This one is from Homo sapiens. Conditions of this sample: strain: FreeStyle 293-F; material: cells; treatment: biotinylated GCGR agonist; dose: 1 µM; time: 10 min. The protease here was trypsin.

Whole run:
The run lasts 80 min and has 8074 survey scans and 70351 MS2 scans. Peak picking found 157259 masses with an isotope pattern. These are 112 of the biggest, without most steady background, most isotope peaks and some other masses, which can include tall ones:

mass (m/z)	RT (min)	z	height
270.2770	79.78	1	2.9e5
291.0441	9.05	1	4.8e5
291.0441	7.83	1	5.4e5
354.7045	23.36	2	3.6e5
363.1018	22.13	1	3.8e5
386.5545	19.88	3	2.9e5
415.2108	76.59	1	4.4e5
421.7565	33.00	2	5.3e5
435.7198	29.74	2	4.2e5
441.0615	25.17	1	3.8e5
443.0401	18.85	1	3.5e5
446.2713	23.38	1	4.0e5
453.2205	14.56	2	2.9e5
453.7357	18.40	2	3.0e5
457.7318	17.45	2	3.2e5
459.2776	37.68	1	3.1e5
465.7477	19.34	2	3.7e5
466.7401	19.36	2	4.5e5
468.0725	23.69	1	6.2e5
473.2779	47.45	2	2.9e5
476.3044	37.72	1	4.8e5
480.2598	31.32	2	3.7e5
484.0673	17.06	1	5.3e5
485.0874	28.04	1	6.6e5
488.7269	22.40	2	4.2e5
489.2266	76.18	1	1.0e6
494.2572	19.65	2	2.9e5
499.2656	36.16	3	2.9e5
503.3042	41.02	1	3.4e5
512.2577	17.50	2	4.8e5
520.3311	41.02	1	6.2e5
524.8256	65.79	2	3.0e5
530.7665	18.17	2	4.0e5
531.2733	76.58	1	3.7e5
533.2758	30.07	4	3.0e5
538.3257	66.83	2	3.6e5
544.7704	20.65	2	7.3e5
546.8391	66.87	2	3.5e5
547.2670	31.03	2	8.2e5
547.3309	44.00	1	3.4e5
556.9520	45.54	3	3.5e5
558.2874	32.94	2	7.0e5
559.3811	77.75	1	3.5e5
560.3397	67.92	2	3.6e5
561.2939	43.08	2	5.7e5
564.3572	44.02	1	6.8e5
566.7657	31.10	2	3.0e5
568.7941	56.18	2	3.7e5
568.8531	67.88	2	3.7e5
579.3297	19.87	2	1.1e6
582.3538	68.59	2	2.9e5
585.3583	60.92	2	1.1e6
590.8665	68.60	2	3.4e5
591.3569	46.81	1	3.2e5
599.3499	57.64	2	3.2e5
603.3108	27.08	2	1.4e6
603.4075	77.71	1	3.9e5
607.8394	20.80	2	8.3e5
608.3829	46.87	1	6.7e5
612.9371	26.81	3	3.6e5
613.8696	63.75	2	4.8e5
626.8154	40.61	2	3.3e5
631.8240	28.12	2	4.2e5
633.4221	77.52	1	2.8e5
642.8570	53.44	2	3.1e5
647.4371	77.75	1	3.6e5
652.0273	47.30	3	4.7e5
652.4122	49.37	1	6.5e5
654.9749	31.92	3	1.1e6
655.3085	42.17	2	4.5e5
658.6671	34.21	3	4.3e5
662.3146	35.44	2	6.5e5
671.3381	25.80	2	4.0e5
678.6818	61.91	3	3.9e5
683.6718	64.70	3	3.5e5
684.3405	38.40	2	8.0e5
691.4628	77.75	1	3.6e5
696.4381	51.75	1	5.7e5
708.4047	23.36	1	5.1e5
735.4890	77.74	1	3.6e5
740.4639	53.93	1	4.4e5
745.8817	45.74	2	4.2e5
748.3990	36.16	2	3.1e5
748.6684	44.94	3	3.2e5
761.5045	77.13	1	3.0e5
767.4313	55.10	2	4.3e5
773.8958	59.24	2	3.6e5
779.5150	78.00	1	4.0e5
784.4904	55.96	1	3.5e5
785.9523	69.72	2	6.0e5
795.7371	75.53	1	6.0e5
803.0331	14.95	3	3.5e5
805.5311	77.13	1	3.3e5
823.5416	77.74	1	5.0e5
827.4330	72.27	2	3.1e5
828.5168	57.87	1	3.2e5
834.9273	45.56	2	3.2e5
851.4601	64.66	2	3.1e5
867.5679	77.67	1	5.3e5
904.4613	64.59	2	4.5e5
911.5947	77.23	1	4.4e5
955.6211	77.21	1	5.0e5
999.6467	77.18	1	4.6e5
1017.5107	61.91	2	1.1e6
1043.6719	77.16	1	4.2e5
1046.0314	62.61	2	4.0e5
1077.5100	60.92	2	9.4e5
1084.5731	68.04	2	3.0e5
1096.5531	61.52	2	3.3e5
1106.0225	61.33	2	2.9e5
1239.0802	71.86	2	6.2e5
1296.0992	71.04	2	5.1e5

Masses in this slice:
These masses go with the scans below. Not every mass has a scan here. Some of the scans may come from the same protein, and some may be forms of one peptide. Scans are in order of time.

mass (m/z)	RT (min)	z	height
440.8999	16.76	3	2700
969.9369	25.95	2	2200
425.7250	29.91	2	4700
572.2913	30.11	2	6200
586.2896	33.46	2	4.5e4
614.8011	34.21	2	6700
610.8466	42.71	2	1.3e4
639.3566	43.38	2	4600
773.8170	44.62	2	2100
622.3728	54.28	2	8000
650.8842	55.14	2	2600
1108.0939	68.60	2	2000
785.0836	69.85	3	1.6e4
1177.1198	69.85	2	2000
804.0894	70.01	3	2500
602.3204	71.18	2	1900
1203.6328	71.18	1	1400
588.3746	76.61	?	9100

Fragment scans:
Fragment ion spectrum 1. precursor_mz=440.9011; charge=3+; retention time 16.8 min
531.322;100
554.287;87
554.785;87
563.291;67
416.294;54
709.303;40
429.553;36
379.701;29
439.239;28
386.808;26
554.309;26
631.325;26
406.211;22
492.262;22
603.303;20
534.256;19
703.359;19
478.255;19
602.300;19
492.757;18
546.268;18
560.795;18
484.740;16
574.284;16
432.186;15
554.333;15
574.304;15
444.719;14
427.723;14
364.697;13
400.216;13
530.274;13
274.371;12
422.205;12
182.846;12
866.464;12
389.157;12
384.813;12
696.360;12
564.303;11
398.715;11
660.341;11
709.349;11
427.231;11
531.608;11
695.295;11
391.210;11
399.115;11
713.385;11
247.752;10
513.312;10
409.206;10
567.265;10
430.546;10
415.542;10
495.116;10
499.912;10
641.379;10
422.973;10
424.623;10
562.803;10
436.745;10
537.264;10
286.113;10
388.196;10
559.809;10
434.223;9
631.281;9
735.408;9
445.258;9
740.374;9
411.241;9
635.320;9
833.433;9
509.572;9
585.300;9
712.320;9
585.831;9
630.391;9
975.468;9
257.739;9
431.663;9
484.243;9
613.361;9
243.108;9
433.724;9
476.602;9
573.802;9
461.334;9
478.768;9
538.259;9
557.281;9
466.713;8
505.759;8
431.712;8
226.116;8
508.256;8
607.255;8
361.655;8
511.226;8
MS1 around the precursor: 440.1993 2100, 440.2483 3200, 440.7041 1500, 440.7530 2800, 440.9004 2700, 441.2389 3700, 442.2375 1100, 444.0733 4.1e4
Likeliest peptide: [Carbamidomethyl]-RPQYRPQYR, 0.85
Source protein: Y-box-binding protein 3 (YBX3, P16989)
Peak labels: 379.701 = b_5^2 | 411.241 = a_3 | 422.205 = b_3-17 | 439.239 = b_3 | 492.262 = b_7^2 | 505.759 = y_7^2 | 546.268 = y_4-17 | 554.287 = y_8^2 | 554.785 = y_8^2 iso1 | 563.291 = y_4 | 573.802 = b_8^2 | 574.304 = a_4 | 602.300 = b_4

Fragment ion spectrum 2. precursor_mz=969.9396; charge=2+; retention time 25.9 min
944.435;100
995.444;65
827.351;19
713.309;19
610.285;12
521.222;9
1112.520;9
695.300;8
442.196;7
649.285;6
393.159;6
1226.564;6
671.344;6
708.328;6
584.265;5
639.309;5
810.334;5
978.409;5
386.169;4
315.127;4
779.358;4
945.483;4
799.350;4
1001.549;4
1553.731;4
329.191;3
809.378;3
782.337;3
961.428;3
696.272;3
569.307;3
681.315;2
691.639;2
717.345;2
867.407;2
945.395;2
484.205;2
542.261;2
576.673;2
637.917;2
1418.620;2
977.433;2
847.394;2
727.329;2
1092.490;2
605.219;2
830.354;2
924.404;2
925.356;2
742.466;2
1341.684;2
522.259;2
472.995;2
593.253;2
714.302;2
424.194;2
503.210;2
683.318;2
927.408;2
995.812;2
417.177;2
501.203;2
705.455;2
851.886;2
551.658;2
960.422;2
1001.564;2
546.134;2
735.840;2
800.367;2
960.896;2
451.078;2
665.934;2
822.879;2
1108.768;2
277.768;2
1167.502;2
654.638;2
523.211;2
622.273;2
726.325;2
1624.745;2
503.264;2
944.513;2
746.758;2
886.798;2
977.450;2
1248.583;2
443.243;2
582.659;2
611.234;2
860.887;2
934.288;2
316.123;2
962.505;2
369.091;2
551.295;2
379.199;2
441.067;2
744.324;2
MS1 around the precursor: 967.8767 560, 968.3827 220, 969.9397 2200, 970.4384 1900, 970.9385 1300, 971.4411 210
Likeliest peptide: [Carbamidomethyl]-AGEAPTENPAPPTQQSSAE, 0.50; else AGE[Carbamidomethyl]APTENPAPPTQQSSAE, 0.10
The doubt is over which residue is modified.
Source protein: Y-box-binding protein 3 (YBX3, P16989), if the peptide is right
Peak labels for the first candidate: 315.127 = b_3 | 386.169 = b_4 | 393.159 = y_4 | 442.196 = int. PTEN | 503.210 = y_5-18 | 521.222 = y_5 | 584.265 = b_6 | 610.285 = int. PTENPA | 639.309 = int. PPTQQS | 649.285 = y_6 | 695.300 = b_7-18 | 713.309 = b_7 | 810.334 = b_8-17 | 827.351 = b_8 | 830.354 = y_8-17 | 847.394 = y_8 | 924.404 = b_9 | 927.408 = y_9-17 | 944.435 = y_9 | 961.428 = prec-17^2 | 977.433 = b_10-18 | 978.409 = b_10-17 | 995.444 = b_10 | 1092.490 = b_11 | 1112.520 = y_11 | 1226.564 = y_12 | 1553.731 = y_15 | 1624.745 = y_16

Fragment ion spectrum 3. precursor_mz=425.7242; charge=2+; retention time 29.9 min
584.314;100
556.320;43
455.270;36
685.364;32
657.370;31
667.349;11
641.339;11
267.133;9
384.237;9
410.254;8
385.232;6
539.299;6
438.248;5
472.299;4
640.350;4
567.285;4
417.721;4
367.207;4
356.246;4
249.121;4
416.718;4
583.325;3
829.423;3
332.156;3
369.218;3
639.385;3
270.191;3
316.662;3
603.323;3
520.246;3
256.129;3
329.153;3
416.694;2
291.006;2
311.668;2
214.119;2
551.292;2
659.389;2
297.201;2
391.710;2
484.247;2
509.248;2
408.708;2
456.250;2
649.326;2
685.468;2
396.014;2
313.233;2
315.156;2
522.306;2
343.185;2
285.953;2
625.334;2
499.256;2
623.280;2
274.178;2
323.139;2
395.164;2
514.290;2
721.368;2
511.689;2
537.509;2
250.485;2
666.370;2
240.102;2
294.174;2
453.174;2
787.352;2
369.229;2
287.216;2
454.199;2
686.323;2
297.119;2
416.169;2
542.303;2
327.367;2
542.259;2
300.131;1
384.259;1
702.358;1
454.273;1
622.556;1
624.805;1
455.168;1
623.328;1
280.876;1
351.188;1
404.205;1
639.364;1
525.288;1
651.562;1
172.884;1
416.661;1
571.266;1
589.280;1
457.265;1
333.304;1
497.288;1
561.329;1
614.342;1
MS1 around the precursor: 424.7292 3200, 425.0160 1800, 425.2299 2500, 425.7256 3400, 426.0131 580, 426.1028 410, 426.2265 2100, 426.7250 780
Likeliest peptide: RLNAETF, 0.90
Source protein: Protein LSM14 homolog A (LSM14A, Q8ND56)
Peak labels: 249.121 = y_2-18 | 267.133 = y_2 | 270.191 = b_2 | 343.185 = b_6^2 | 367.207 = b_3-17 | 384.237 = b_3 | 416.718 = prec-18^2 | 438.248 = b_4-17 | 455.270 = b_4 | 556.320 = a_5 | 567.285 = b_5-17 | 584.314 = b_5 | 657.370 = a_6 | 667.349 = b_6-18 | 685.364 = b_6

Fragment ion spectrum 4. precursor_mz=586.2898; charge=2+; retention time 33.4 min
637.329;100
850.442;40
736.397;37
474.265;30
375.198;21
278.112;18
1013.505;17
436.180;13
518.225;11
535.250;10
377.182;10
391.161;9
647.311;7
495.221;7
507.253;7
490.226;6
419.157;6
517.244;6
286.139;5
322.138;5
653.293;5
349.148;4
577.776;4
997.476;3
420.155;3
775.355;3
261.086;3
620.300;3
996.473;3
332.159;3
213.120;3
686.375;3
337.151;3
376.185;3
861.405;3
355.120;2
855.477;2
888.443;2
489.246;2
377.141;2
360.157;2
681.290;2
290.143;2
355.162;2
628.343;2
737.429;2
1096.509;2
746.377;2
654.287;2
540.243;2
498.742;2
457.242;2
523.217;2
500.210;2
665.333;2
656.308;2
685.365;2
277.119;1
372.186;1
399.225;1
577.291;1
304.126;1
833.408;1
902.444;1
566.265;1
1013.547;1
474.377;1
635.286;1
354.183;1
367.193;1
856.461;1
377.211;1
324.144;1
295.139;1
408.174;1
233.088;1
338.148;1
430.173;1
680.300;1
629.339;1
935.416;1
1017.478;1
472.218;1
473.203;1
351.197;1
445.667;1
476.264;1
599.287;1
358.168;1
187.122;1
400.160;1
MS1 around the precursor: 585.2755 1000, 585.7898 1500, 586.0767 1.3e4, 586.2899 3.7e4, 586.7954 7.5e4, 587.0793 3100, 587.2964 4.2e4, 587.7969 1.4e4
Likeliest peptide: SAYNVYVAER, 0.99
Source protein: Transcription factor A, mitochondrial (TFAM, Q00059)
Peak labels: 278.112 = int. YN | 304.126 = b_3-18 | 322.138 = b_3 | 349.148 = int. AYN | 358.168 = y_3-17 | 375.198 = y_3 | 377.182 = int. YNV | 419.157 = b_4-17 | 436.180 = b_4 | 457.242 = y_4-17 | 474.265 = y_4 | 498.742 = y_8-17^2 | 507.253 = y_8^2 | 517.244 = b_5-18 | 518.225 = b_5-17 | 535.250 = b_5 | 540.243 = int. YNVY | 577.291 = prec-18^2 | 577.776 = prec-17^2 | 620.300 = y_5-17 | 637.329 = y_5 | 680.300 = b_6-18 | 681.290 = b_6-17 | 736.397 = y_6 | 833.408 = y_7-17 | 850.442 = y_7 | 996.473 = y_8-17 | 997.476 = y_8-17 iso1 | 1013.505 = y_8

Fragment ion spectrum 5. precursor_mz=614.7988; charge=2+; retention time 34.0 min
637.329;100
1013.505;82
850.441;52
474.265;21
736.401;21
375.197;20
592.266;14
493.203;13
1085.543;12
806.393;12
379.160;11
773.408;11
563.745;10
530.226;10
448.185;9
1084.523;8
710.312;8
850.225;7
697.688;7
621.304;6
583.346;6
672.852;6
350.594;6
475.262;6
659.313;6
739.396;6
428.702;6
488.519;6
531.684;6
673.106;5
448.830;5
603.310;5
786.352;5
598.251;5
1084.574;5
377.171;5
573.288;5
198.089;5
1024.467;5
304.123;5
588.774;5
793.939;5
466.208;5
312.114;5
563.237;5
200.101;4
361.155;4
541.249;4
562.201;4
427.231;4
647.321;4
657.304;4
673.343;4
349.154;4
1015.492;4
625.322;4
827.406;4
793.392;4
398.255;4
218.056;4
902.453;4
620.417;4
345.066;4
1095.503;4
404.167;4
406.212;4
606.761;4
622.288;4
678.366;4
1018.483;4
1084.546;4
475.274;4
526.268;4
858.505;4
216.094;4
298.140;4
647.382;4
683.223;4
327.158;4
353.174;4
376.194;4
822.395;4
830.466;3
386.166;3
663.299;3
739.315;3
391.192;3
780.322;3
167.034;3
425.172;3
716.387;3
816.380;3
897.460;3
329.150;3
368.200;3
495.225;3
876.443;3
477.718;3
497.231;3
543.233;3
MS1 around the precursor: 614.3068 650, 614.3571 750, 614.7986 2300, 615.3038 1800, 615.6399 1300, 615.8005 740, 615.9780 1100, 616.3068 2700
Relative to scan 4, this peptide measures about 57.02 Da heavier. Shared peaks include scan 4's y_3, y_4, y_5, y_6, y_7 and y_8. Shifted by that mass: scan 4's b_3 to 379.160, b_4 to 493.203, b_5 to 592.266.
Likeliest peptide: [Carbamidomethyl]-SAYNVYVAER, 0.90
Source protein: Transcription factor A, mitochondrial (TFAM, Q00059)
Peak labels: 198.089 = b_2-18 | 216.094 = b_2 | 361.155 = b_3-18 | 375.197 = y_3 | 379.160 = b_3 | 474.265 = y_4 | 493.203 = b_4 | 592.266 = b_5 | 637.329 = y_5 | 736.401 = y_6 | 850.441 = y_7 | 1013.505 = y_8 | 1084.546 = y_9

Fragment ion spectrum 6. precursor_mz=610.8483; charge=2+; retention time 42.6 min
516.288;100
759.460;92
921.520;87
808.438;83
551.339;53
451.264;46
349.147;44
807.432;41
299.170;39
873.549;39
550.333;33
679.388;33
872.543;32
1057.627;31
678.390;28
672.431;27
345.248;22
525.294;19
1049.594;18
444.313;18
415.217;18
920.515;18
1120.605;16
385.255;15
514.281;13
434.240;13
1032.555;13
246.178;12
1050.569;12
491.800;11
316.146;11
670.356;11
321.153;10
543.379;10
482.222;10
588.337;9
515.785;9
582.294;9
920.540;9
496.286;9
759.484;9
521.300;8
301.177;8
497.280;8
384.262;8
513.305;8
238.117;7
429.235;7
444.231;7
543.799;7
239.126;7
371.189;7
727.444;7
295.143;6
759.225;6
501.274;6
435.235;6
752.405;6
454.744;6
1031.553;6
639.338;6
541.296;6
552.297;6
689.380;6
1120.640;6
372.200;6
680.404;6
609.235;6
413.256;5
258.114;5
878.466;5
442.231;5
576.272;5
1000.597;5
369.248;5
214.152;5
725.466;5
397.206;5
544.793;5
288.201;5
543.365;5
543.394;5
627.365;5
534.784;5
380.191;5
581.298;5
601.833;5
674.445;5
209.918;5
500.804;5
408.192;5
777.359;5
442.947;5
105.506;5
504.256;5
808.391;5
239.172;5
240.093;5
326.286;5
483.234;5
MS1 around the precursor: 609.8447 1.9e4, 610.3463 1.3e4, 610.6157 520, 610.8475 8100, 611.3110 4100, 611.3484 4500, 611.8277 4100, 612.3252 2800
Likeliest peptide: YGQISEVVVVK, 0.99
Source protein: Cold-inducible RNA-binding protein (CIRBP, Q14011)
Peak labels: 246.178 = y_2 | 321.153 = a_3 | 345.248 = y_3 | 349.147 = b_3 | 415.217 = int. SEVV | 429.235 = int. ISEV | 444.231 = b_4-18 | 444.313 = y_4 | 491.800 = y_9-18^2 | 500.804 = y_9^2 | 543.394 = y_5 | 601.833 = prec-18^2 | 672.431 = y_6 | 759.460 = y_7 | 872.543 = y_8 | 1000.597 = y_9 | 1057.627 = y_10
Another precursor seems to contribute: VAQLEQVYIR, 2+, precursor 609.85. Ions: 288.201 = y_2 | 299.170 = b_3 | 451.264 = y_3 | 541.296 = b_5 | 550.333 = y_4 | 678.390 = y_5 | 807.432 = y_6 | 920.515 = y_7

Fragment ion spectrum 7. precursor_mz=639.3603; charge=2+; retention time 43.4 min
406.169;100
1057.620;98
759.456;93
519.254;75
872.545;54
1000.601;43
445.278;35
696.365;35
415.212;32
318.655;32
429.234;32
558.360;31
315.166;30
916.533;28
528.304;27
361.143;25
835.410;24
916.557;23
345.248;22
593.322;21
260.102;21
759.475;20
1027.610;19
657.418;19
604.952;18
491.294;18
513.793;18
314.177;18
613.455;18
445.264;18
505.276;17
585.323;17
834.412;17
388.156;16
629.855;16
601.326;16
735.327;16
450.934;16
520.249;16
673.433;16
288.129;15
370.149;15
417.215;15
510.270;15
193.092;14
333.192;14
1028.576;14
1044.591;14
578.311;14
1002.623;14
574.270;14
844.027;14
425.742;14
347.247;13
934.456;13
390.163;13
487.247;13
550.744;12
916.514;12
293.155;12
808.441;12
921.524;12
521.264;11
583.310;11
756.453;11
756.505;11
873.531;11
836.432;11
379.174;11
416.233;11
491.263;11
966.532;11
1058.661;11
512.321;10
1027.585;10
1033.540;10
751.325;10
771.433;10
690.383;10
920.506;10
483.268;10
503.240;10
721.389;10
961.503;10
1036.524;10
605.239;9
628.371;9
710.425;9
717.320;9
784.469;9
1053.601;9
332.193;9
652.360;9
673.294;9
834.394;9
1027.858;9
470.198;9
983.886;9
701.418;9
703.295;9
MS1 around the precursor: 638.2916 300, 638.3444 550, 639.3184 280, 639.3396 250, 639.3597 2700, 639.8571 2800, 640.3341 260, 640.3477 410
Compared with scan 6, the neutral mass is about 57.02 Da heavier. The peaks in common include that scan's y_3, y_7, y_8, y_9 and y_10. Shifted by that mass: that scan's b_3 to 406.169.
Likeliest peptide: [Carbamidomethyl]-YGQISEVVVVK, 0.90
Source protein: Cold-inducible RNA-binding protein (CIRBP, Q14011)
Peak labels: 260.102 = b_2-18 | 345.248 = y_3 | 388.156 = b_3-18 | 406.169 = b_3 | 429.234 = int. ISEV | 519.254 = b_4 | 717.320 = b_6-18 | 735.327 = b_6 | 759.456 = y_7 | 834.394 = b_7 | 872.545 = y_8 | 1000.601 = y_9 | 1057.620 = y_10

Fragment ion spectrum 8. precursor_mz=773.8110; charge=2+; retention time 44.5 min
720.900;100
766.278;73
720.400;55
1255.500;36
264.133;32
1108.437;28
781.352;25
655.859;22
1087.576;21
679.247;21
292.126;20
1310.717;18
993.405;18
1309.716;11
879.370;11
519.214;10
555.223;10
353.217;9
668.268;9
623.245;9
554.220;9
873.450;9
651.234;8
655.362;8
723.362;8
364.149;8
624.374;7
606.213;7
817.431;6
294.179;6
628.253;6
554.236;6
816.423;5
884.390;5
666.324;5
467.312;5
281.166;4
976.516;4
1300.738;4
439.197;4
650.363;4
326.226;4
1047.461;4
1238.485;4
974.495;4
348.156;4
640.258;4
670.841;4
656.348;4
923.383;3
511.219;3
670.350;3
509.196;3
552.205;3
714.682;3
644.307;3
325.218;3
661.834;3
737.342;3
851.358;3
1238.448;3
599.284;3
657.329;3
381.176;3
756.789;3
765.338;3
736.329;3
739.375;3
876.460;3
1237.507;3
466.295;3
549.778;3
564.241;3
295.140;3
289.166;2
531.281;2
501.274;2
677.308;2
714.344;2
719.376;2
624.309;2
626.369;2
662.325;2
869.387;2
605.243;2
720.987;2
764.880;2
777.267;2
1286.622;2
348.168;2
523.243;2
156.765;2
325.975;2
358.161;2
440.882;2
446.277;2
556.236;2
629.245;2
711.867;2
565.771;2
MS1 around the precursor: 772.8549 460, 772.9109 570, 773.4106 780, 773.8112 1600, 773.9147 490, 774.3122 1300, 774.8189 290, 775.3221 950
Likeliest peptide: [Carbamidomethyl]-SFFDNISC[Carbamidomethyl]DDNR, 0.50
Source protein: Protein LSM14 homolog A (LSM14A, Q8ND56), if the peptide is right
Peak labels: 264.133 = a_2 | 289.166 = y_2 | 292.126 = b_2 | 439.197 = b_3 | 519.214 = y_4 | 554.220 = b_4 | 628.253 = y_10^2 | 651.234 = b_5-17 | 668.268 = b_5 | 679.247 = y_5 | 766.278 = y_6 | 781.352 = b_6 | 851.358 = b_7-17 | 879.370 = y_7 | 993.405 = y_8 | 1108.437 = y_9 | 1238.485 = y_10-17 | 1255.500 = y_10

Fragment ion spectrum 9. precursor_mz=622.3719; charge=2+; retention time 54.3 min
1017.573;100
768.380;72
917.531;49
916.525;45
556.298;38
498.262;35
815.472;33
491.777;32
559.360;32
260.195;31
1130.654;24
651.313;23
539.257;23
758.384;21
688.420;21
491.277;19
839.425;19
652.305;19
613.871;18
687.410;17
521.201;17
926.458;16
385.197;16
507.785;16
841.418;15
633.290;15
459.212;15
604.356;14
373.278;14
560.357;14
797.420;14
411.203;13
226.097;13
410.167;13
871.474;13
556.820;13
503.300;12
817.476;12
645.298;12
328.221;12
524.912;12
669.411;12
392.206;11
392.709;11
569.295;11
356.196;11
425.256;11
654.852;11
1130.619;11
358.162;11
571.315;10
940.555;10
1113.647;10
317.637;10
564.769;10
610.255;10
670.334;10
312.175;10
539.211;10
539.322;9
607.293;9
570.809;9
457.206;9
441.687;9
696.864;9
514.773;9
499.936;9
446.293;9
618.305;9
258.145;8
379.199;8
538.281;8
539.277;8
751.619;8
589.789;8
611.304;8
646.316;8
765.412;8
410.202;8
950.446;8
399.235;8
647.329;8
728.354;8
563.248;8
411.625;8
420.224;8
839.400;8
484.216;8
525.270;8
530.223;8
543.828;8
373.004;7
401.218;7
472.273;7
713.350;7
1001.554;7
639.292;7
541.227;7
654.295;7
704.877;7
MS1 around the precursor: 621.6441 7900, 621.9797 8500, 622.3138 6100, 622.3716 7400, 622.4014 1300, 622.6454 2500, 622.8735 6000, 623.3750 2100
Likeliest peptide: LITTQQWLIK, 0.99
Source protein: ATP synthase F(0) complex subunit a (MT-ATP6, P00846)
Peak labels: 260.195 = y_2 | 328.221 = b_3 | 373.278 = y_3 | 539.322 = b_5-18 | 556.820 = y_9-18^2 | 559.360 = y_4 | 613.871 = prec-17^2 | 687.410 = y_5 | 815.472 = y_6 | 871.474 = b_7 | 916.525 = y_7 | 917.531 = y_7 iso1 | 1017.573 = y_8 | 1113.647 = y_9-17 | 1130.654 = y_9

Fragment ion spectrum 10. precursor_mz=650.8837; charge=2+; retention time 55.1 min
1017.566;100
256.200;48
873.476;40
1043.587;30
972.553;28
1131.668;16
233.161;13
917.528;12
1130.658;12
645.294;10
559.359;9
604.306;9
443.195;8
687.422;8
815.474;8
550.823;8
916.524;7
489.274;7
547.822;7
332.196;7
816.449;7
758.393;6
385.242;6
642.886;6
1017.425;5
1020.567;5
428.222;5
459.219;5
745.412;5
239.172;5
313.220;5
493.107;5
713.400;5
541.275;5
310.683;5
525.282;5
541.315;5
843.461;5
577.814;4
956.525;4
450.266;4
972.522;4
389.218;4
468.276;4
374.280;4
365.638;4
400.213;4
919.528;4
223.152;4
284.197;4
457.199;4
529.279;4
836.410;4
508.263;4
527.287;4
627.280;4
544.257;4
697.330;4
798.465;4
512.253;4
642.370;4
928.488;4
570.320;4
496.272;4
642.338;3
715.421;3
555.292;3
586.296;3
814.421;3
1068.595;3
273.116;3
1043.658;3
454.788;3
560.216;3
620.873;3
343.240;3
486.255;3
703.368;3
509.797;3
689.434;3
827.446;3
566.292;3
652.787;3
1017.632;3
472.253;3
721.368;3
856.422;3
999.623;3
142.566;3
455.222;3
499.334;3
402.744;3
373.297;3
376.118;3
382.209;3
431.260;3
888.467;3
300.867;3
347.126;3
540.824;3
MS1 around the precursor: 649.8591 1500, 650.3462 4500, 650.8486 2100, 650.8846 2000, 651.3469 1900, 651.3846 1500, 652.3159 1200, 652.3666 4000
Relative to scan 9, the neutral mass is about 57.02 Da heavier. Recurring here: that scan's y_4, y_5, y_6, y_7, y_8 and y_9. Shifted by that mass: scan 9's b_3 to 385.242, b_7 to 928.488.
Likeliest peptide: [Carbamidomethyl]-LITTQQWLIK, 0.90
Source protein: ATP synthase F(0) complex subunit a (MT-ATP6, P00846)
Peak labels: 256.200 = a_2 | 284.197 = b_2 | 385.242 = b_3 | 459.219 = int. TTQQ | 468.276 = b_4-18 | 541.315 = int. QWLI | 559.359 = y_4 | 642.370 = prec-17^2 | 687.422 = y_5 | 815.474 = y_6 | 916.524 = y_7 | 928.488 = b_7 | 1017.566 = y_8 | 1130.658 = y_9 | 1131.668 = y_9 iso1

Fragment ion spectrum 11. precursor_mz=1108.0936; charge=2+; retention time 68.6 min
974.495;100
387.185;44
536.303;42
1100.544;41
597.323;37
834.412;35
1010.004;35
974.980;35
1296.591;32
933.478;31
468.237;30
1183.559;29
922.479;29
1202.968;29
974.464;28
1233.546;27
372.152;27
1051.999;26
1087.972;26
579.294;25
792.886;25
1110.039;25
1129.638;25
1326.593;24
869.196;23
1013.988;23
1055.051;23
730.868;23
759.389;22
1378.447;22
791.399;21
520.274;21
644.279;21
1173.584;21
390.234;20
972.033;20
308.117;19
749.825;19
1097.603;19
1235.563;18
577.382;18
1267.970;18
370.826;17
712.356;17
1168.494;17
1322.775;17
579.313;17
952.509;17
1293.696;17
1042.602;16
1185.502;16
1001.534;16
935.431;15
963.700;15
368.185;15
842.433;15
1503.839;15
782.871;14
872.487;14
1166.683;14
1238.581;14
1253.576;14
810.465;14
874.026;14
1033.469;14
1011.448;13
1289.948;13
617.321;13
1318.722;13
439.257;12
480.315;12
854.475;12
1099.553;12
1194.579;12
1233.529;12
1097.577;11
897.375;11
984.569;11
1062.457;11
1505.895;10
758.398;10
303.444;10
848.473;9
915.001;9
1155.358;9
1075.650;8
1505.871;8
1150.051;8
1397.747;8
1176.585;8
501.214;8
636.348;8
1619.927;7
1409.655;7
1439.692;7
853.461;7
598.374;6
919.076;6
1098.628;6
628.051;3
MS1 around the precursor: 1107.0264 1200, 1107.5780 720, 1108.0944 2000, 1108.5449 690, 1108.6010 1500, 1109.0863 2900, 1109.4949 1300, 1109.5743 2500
Likeliest peptide: [Carbamidomethyl]-SELPLDPLPVPTEEGNPLLK, 0.40
Source protein: Neutral amino acid transporter B(0) (SLC1A5, Q15758), if the peptide is right
Peak labels: 387.185 = b_3 | 579.313 = b_5-18 | 597.323 = b_5 | 712.356 = b_6 | 791.399 = b_7-18 | 915.001 = y_17^2 | 922.479 = b_8 | 1001.534 = b_9-18 | 1097.577 = y_10 | 1293.696 = y_12 | 1503.839 = y_14

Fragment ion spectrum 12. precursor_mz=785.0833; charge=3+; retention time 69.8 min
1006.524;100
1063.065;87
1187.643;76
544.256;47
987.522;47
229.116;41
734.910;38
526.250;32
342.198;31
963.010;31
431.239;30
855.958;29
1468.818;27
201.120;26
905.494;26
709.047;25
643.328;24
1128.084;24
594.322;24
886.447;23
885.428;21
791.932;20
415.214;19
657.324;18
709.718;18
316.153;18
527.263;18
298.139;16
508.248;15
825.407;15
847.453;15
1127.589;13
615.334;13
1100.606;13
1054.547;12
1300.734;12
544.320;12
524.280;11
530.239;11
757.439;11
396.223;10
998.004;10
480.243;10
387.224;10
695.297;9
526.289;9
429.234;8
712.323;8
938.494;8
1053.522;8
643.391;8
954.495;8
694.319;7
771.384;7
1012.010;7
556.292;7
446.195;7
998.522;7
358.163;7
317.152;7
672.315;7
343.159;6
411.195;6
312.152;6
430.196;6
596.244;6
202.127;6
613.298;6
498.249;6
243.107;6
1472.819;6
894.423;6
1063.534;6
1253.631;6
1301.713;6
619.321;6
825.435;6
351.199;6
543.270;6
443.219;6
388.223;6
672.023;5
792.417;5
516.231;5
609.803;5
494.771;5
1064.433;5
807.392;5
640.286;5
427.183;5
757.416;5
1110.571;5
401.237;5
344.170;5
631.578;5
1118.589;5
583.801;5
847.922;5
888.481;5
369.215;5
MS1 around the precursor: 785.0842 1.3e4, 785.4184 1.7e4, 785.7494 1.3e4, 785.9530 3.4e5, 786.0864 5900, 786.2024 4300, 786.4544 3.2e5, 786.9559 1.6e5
Likeliest peptide: VELSDVQNPAISITENVLHFK, 0.99
Source protein: Very-long-chain (3R)-3-hydroxyacyl-CoA dehydratase 3 (HACD3, Q9P035)
Peak labels: 201.120 = a_2 | 229.116 = b_2 | 243.107 = int. QN | 342.198 = b_3 | 343.159 = int. DVQ | 369.215 = int. PAIS | 396.223 = int. NPAI | 401.237 = a_4 | 411.195 = int. QNPA | 415.214 = int. LSDV | 429.234 = b_4 | 431.239 = y_3 | 526.250 = b_5-18 | 544.256 = b_5 | 544.320 = y_4 | 594.322 = y_10^2 | 615.334 = a_6 | 643.328 = b_6 | 643.391 = y_5 | 709.047 = y_19^3 | 734.910 = y_13^2 | 757.439 = y_6 | 771.384 = b_7 | 791.932 = y_14^2 | 847.453 = y_15-17^2 | 855.958 = y_15^2 | 885.428 = b_8 | 905.494 = y_16^2 | 954.495 = y_17-17^2 | 963.010 = y_17^2 | 987.522 = y_8 | 998.004 = y_18-17^2 | 1006.524 = y_18^2 | 1053.522 = b_10 | 1054.547 = y_19-17^2 | 1063.065 = y_19^2 | 1100.606 = y_9 | 1118.589 = y_20-18^2 | 1127.589 = y_20^2 | 1128.084 = y_20^2 iso1 | 1187.643 = y_10 | 1253.631 = b_12 | 1300.734 = y_11 | 1468.818 = y_13

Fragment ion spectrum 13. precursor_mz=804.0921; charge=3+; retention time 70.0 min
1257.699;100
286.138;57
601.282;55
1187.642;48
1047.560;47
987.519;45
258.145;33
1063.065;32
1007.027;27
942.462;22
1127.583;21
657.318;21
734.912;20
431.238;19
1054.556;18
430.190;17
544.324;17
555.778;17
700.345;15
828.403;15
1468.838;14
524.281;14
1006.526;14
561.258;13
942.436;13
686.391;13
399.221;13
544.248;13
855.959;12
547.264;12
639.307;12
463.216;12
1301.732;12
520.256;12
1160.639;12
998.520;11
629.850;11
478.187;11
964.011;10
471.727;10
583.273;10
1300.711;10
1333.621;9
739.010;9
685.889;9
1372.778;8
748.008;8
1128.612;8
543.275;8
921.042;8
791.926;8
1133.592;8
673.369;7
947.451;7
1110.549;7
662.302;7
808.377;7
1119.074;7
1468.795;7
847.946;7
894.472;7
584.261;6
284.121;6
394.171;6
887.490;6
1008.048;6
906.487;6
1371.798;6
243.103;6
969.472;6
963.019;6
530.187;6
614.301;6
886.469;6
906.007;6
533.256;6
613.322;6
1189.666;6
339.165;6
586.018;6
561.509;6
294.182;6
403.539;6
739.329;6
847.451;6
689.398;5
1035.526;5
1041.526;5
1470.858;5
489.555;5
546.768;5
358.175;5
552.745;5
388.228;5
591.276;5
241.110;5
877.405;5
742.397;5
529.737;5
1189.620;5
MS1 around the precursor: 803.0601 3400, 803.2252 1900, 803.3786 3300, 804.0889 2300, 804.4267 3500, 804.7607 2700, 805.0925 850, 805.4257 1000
Compared with scan 12, this peptide measures about 57.03 Da heavier. Recurring here: that scan's y_13, y_13^2, y_14^2, y_15^2, y_17^2, y_18^2, y_19^2 and y_20^2. Moved by the same mass: scan 12's b_2 to 286.138, b_3 to 399.221, b_5 to 601.282, b_6 to 700.345, b_7 to 828.403.
Likeliest peptide: [Carbamidomethyl]-VELSDVQNPAISITENVLHFK, 0.85
Source protein: Very-long-chain (3R)-3-hydroxyacyl-CoA dehydratase 3 (HACD3, Q9P035)
Peak labels: 258.145 = a_2 | 286.138 = b_2 | 294.182 = y_2 | 399.221 = b_3 | 430.190 = int. SDVQ | 431.238 = y_3 | 544.324 = y_4 | 583.273 = b_5-18 | 601.282 = b_5 | 686.391 = y_12^2 | 700.345 = b_6 | 734.912 = y_13^2 | 791.926 = y_14^2 | 828.403 = b_7 | 847.451 = y_15-17^2 | 847.946 = y_15-17^2 iso1 | 855.959 = y_15^2 | 886.469 = y_7 | 942.462 = b_8 | 963.019 = y_17^2 | 987.519 = y_8 | 1006.526 = y_18^2 | 1007.027 = y_18^2 iso1 | 1054.556 = y_19-17^2 | 1063.065 = y_19^2 | 1110.549 = b_10 | 1119.074 = y_20-17^2 | 1127.583 = y_20^2 | 1187.642 = y_10 | 1300.711 = y_11 | 1468.795 = y_13

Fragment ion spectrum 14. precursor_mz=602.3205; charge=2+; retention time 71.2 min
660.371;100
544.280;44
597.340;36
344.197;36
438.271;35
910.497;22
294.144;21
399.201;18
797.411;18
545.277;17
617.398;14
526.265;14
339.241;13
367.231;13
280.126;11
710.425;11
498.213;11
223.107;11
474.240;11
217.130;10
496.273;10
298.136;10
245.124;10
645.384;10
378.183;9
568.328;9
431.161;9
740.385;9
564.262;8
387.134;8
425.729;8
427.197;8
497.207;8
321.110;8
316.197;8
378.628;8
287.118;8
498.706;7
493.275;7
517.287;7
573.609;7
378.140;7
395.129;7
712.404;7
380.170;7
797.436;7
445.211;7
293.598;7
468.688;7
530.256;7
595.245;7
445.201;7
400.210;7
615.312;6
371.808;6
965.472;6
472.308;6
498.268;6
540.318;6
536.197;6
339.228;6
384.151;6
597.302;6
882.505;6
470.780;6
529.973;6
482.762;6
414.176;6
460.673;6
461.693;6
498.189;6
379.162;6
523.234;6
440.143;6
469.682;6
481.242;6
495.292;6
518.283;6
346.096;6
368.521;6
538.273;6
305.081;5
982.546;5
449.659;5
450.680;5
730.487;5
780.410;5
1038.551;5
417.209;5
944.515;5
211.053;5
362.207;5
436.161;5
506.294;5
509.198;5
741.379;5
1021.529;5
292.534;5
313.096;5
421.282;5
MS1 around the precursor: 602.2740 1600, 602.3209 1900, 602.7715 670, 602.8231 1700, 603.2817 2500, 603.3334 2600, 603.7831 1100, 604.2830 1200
Likeliest peptide: EAPFVPVGIAGF, 0.99
Source protein: HIG1 domain family member 1A, mitochondrial (HIGD1A, Q9Y241)
Peak labels: 223.107 = y_2 | 280.126 = b_3-18 | 294.144 = y_3 | 298.136 = b_3 | 344.197 = int. PFV | 367.231 = int. PVGI | 417.209 = a_4 | 427.197 = b_4-18 | 438.271 = int. PVGIA | 445.211 = b_4 | 495.292 = int. PVGIAG | 526.265 = b_5-18 | 540.318 = int. PFVPV | 544.280 = b_5 | 597.340 = int. PFVPVG | 660.371 = y_7 | 712.404 = a_7 | 740.385 = b_7 | 797.411 = b_8 | 882.505 = a_9 | 910.497 = b_9 | 1038.551 = b_11

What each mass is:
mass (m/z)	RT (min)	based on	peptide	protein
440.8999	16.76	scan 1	[Carbamidomethyl]-RPQYRPQYR	YBX3
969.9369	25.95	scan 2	[Carbamidomethyl]-AGEAPTENPAPPTQQSSAE (uncertain)	YBX3, if the peptide is right
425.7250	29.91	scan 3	RLNAETF	LSM14A
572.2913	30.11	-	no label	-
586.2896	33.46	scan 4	SAYNVYVAER	TFAM
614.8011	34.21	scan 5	[Carbamidomethyl]-SAYNVYVAER	TFAM
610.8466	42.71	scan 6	YGQISEVVVVK	CIRBP
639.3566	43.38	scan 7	[Carbamidomethyl]-YGQISEVVVVK	CIRBP
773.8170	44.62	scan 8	[Carbamidomethyl]-SFFDNISC[Carbamidomethyl]DDNR (uncertain)	LSM14A, if the peptide is right
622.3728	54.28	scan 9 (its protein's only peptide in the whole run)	LITTQQWLIK	MT-ATP6 (rests on one peptide)
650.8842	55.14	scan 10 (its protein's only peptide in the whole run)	[Carbamidomethyl]-LITTQQWLIK	MT-ATP6 (rests on one peptide)
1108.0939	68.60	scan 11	[Carbamidomethyl]-SELPLDPLPVPTEEGNPLLK (only a guess)	SLC1A5, if the peptide is right
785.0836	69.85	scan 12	VELSDVQNPAISITENVLHFK	HACD3
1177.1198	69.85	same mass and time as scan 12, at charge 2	VELSDVQNPAISITENVLHFK	HACD3
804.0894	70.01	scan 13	[Carbamidomethyl]-VELSDVQNPAISITENVLHFK	HACD3
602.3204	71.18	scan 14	EAPFVPVGIAGF	HIGD1A
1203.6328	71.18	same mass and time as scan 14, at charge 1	EAPFVPVGIAGF	HIGD1A
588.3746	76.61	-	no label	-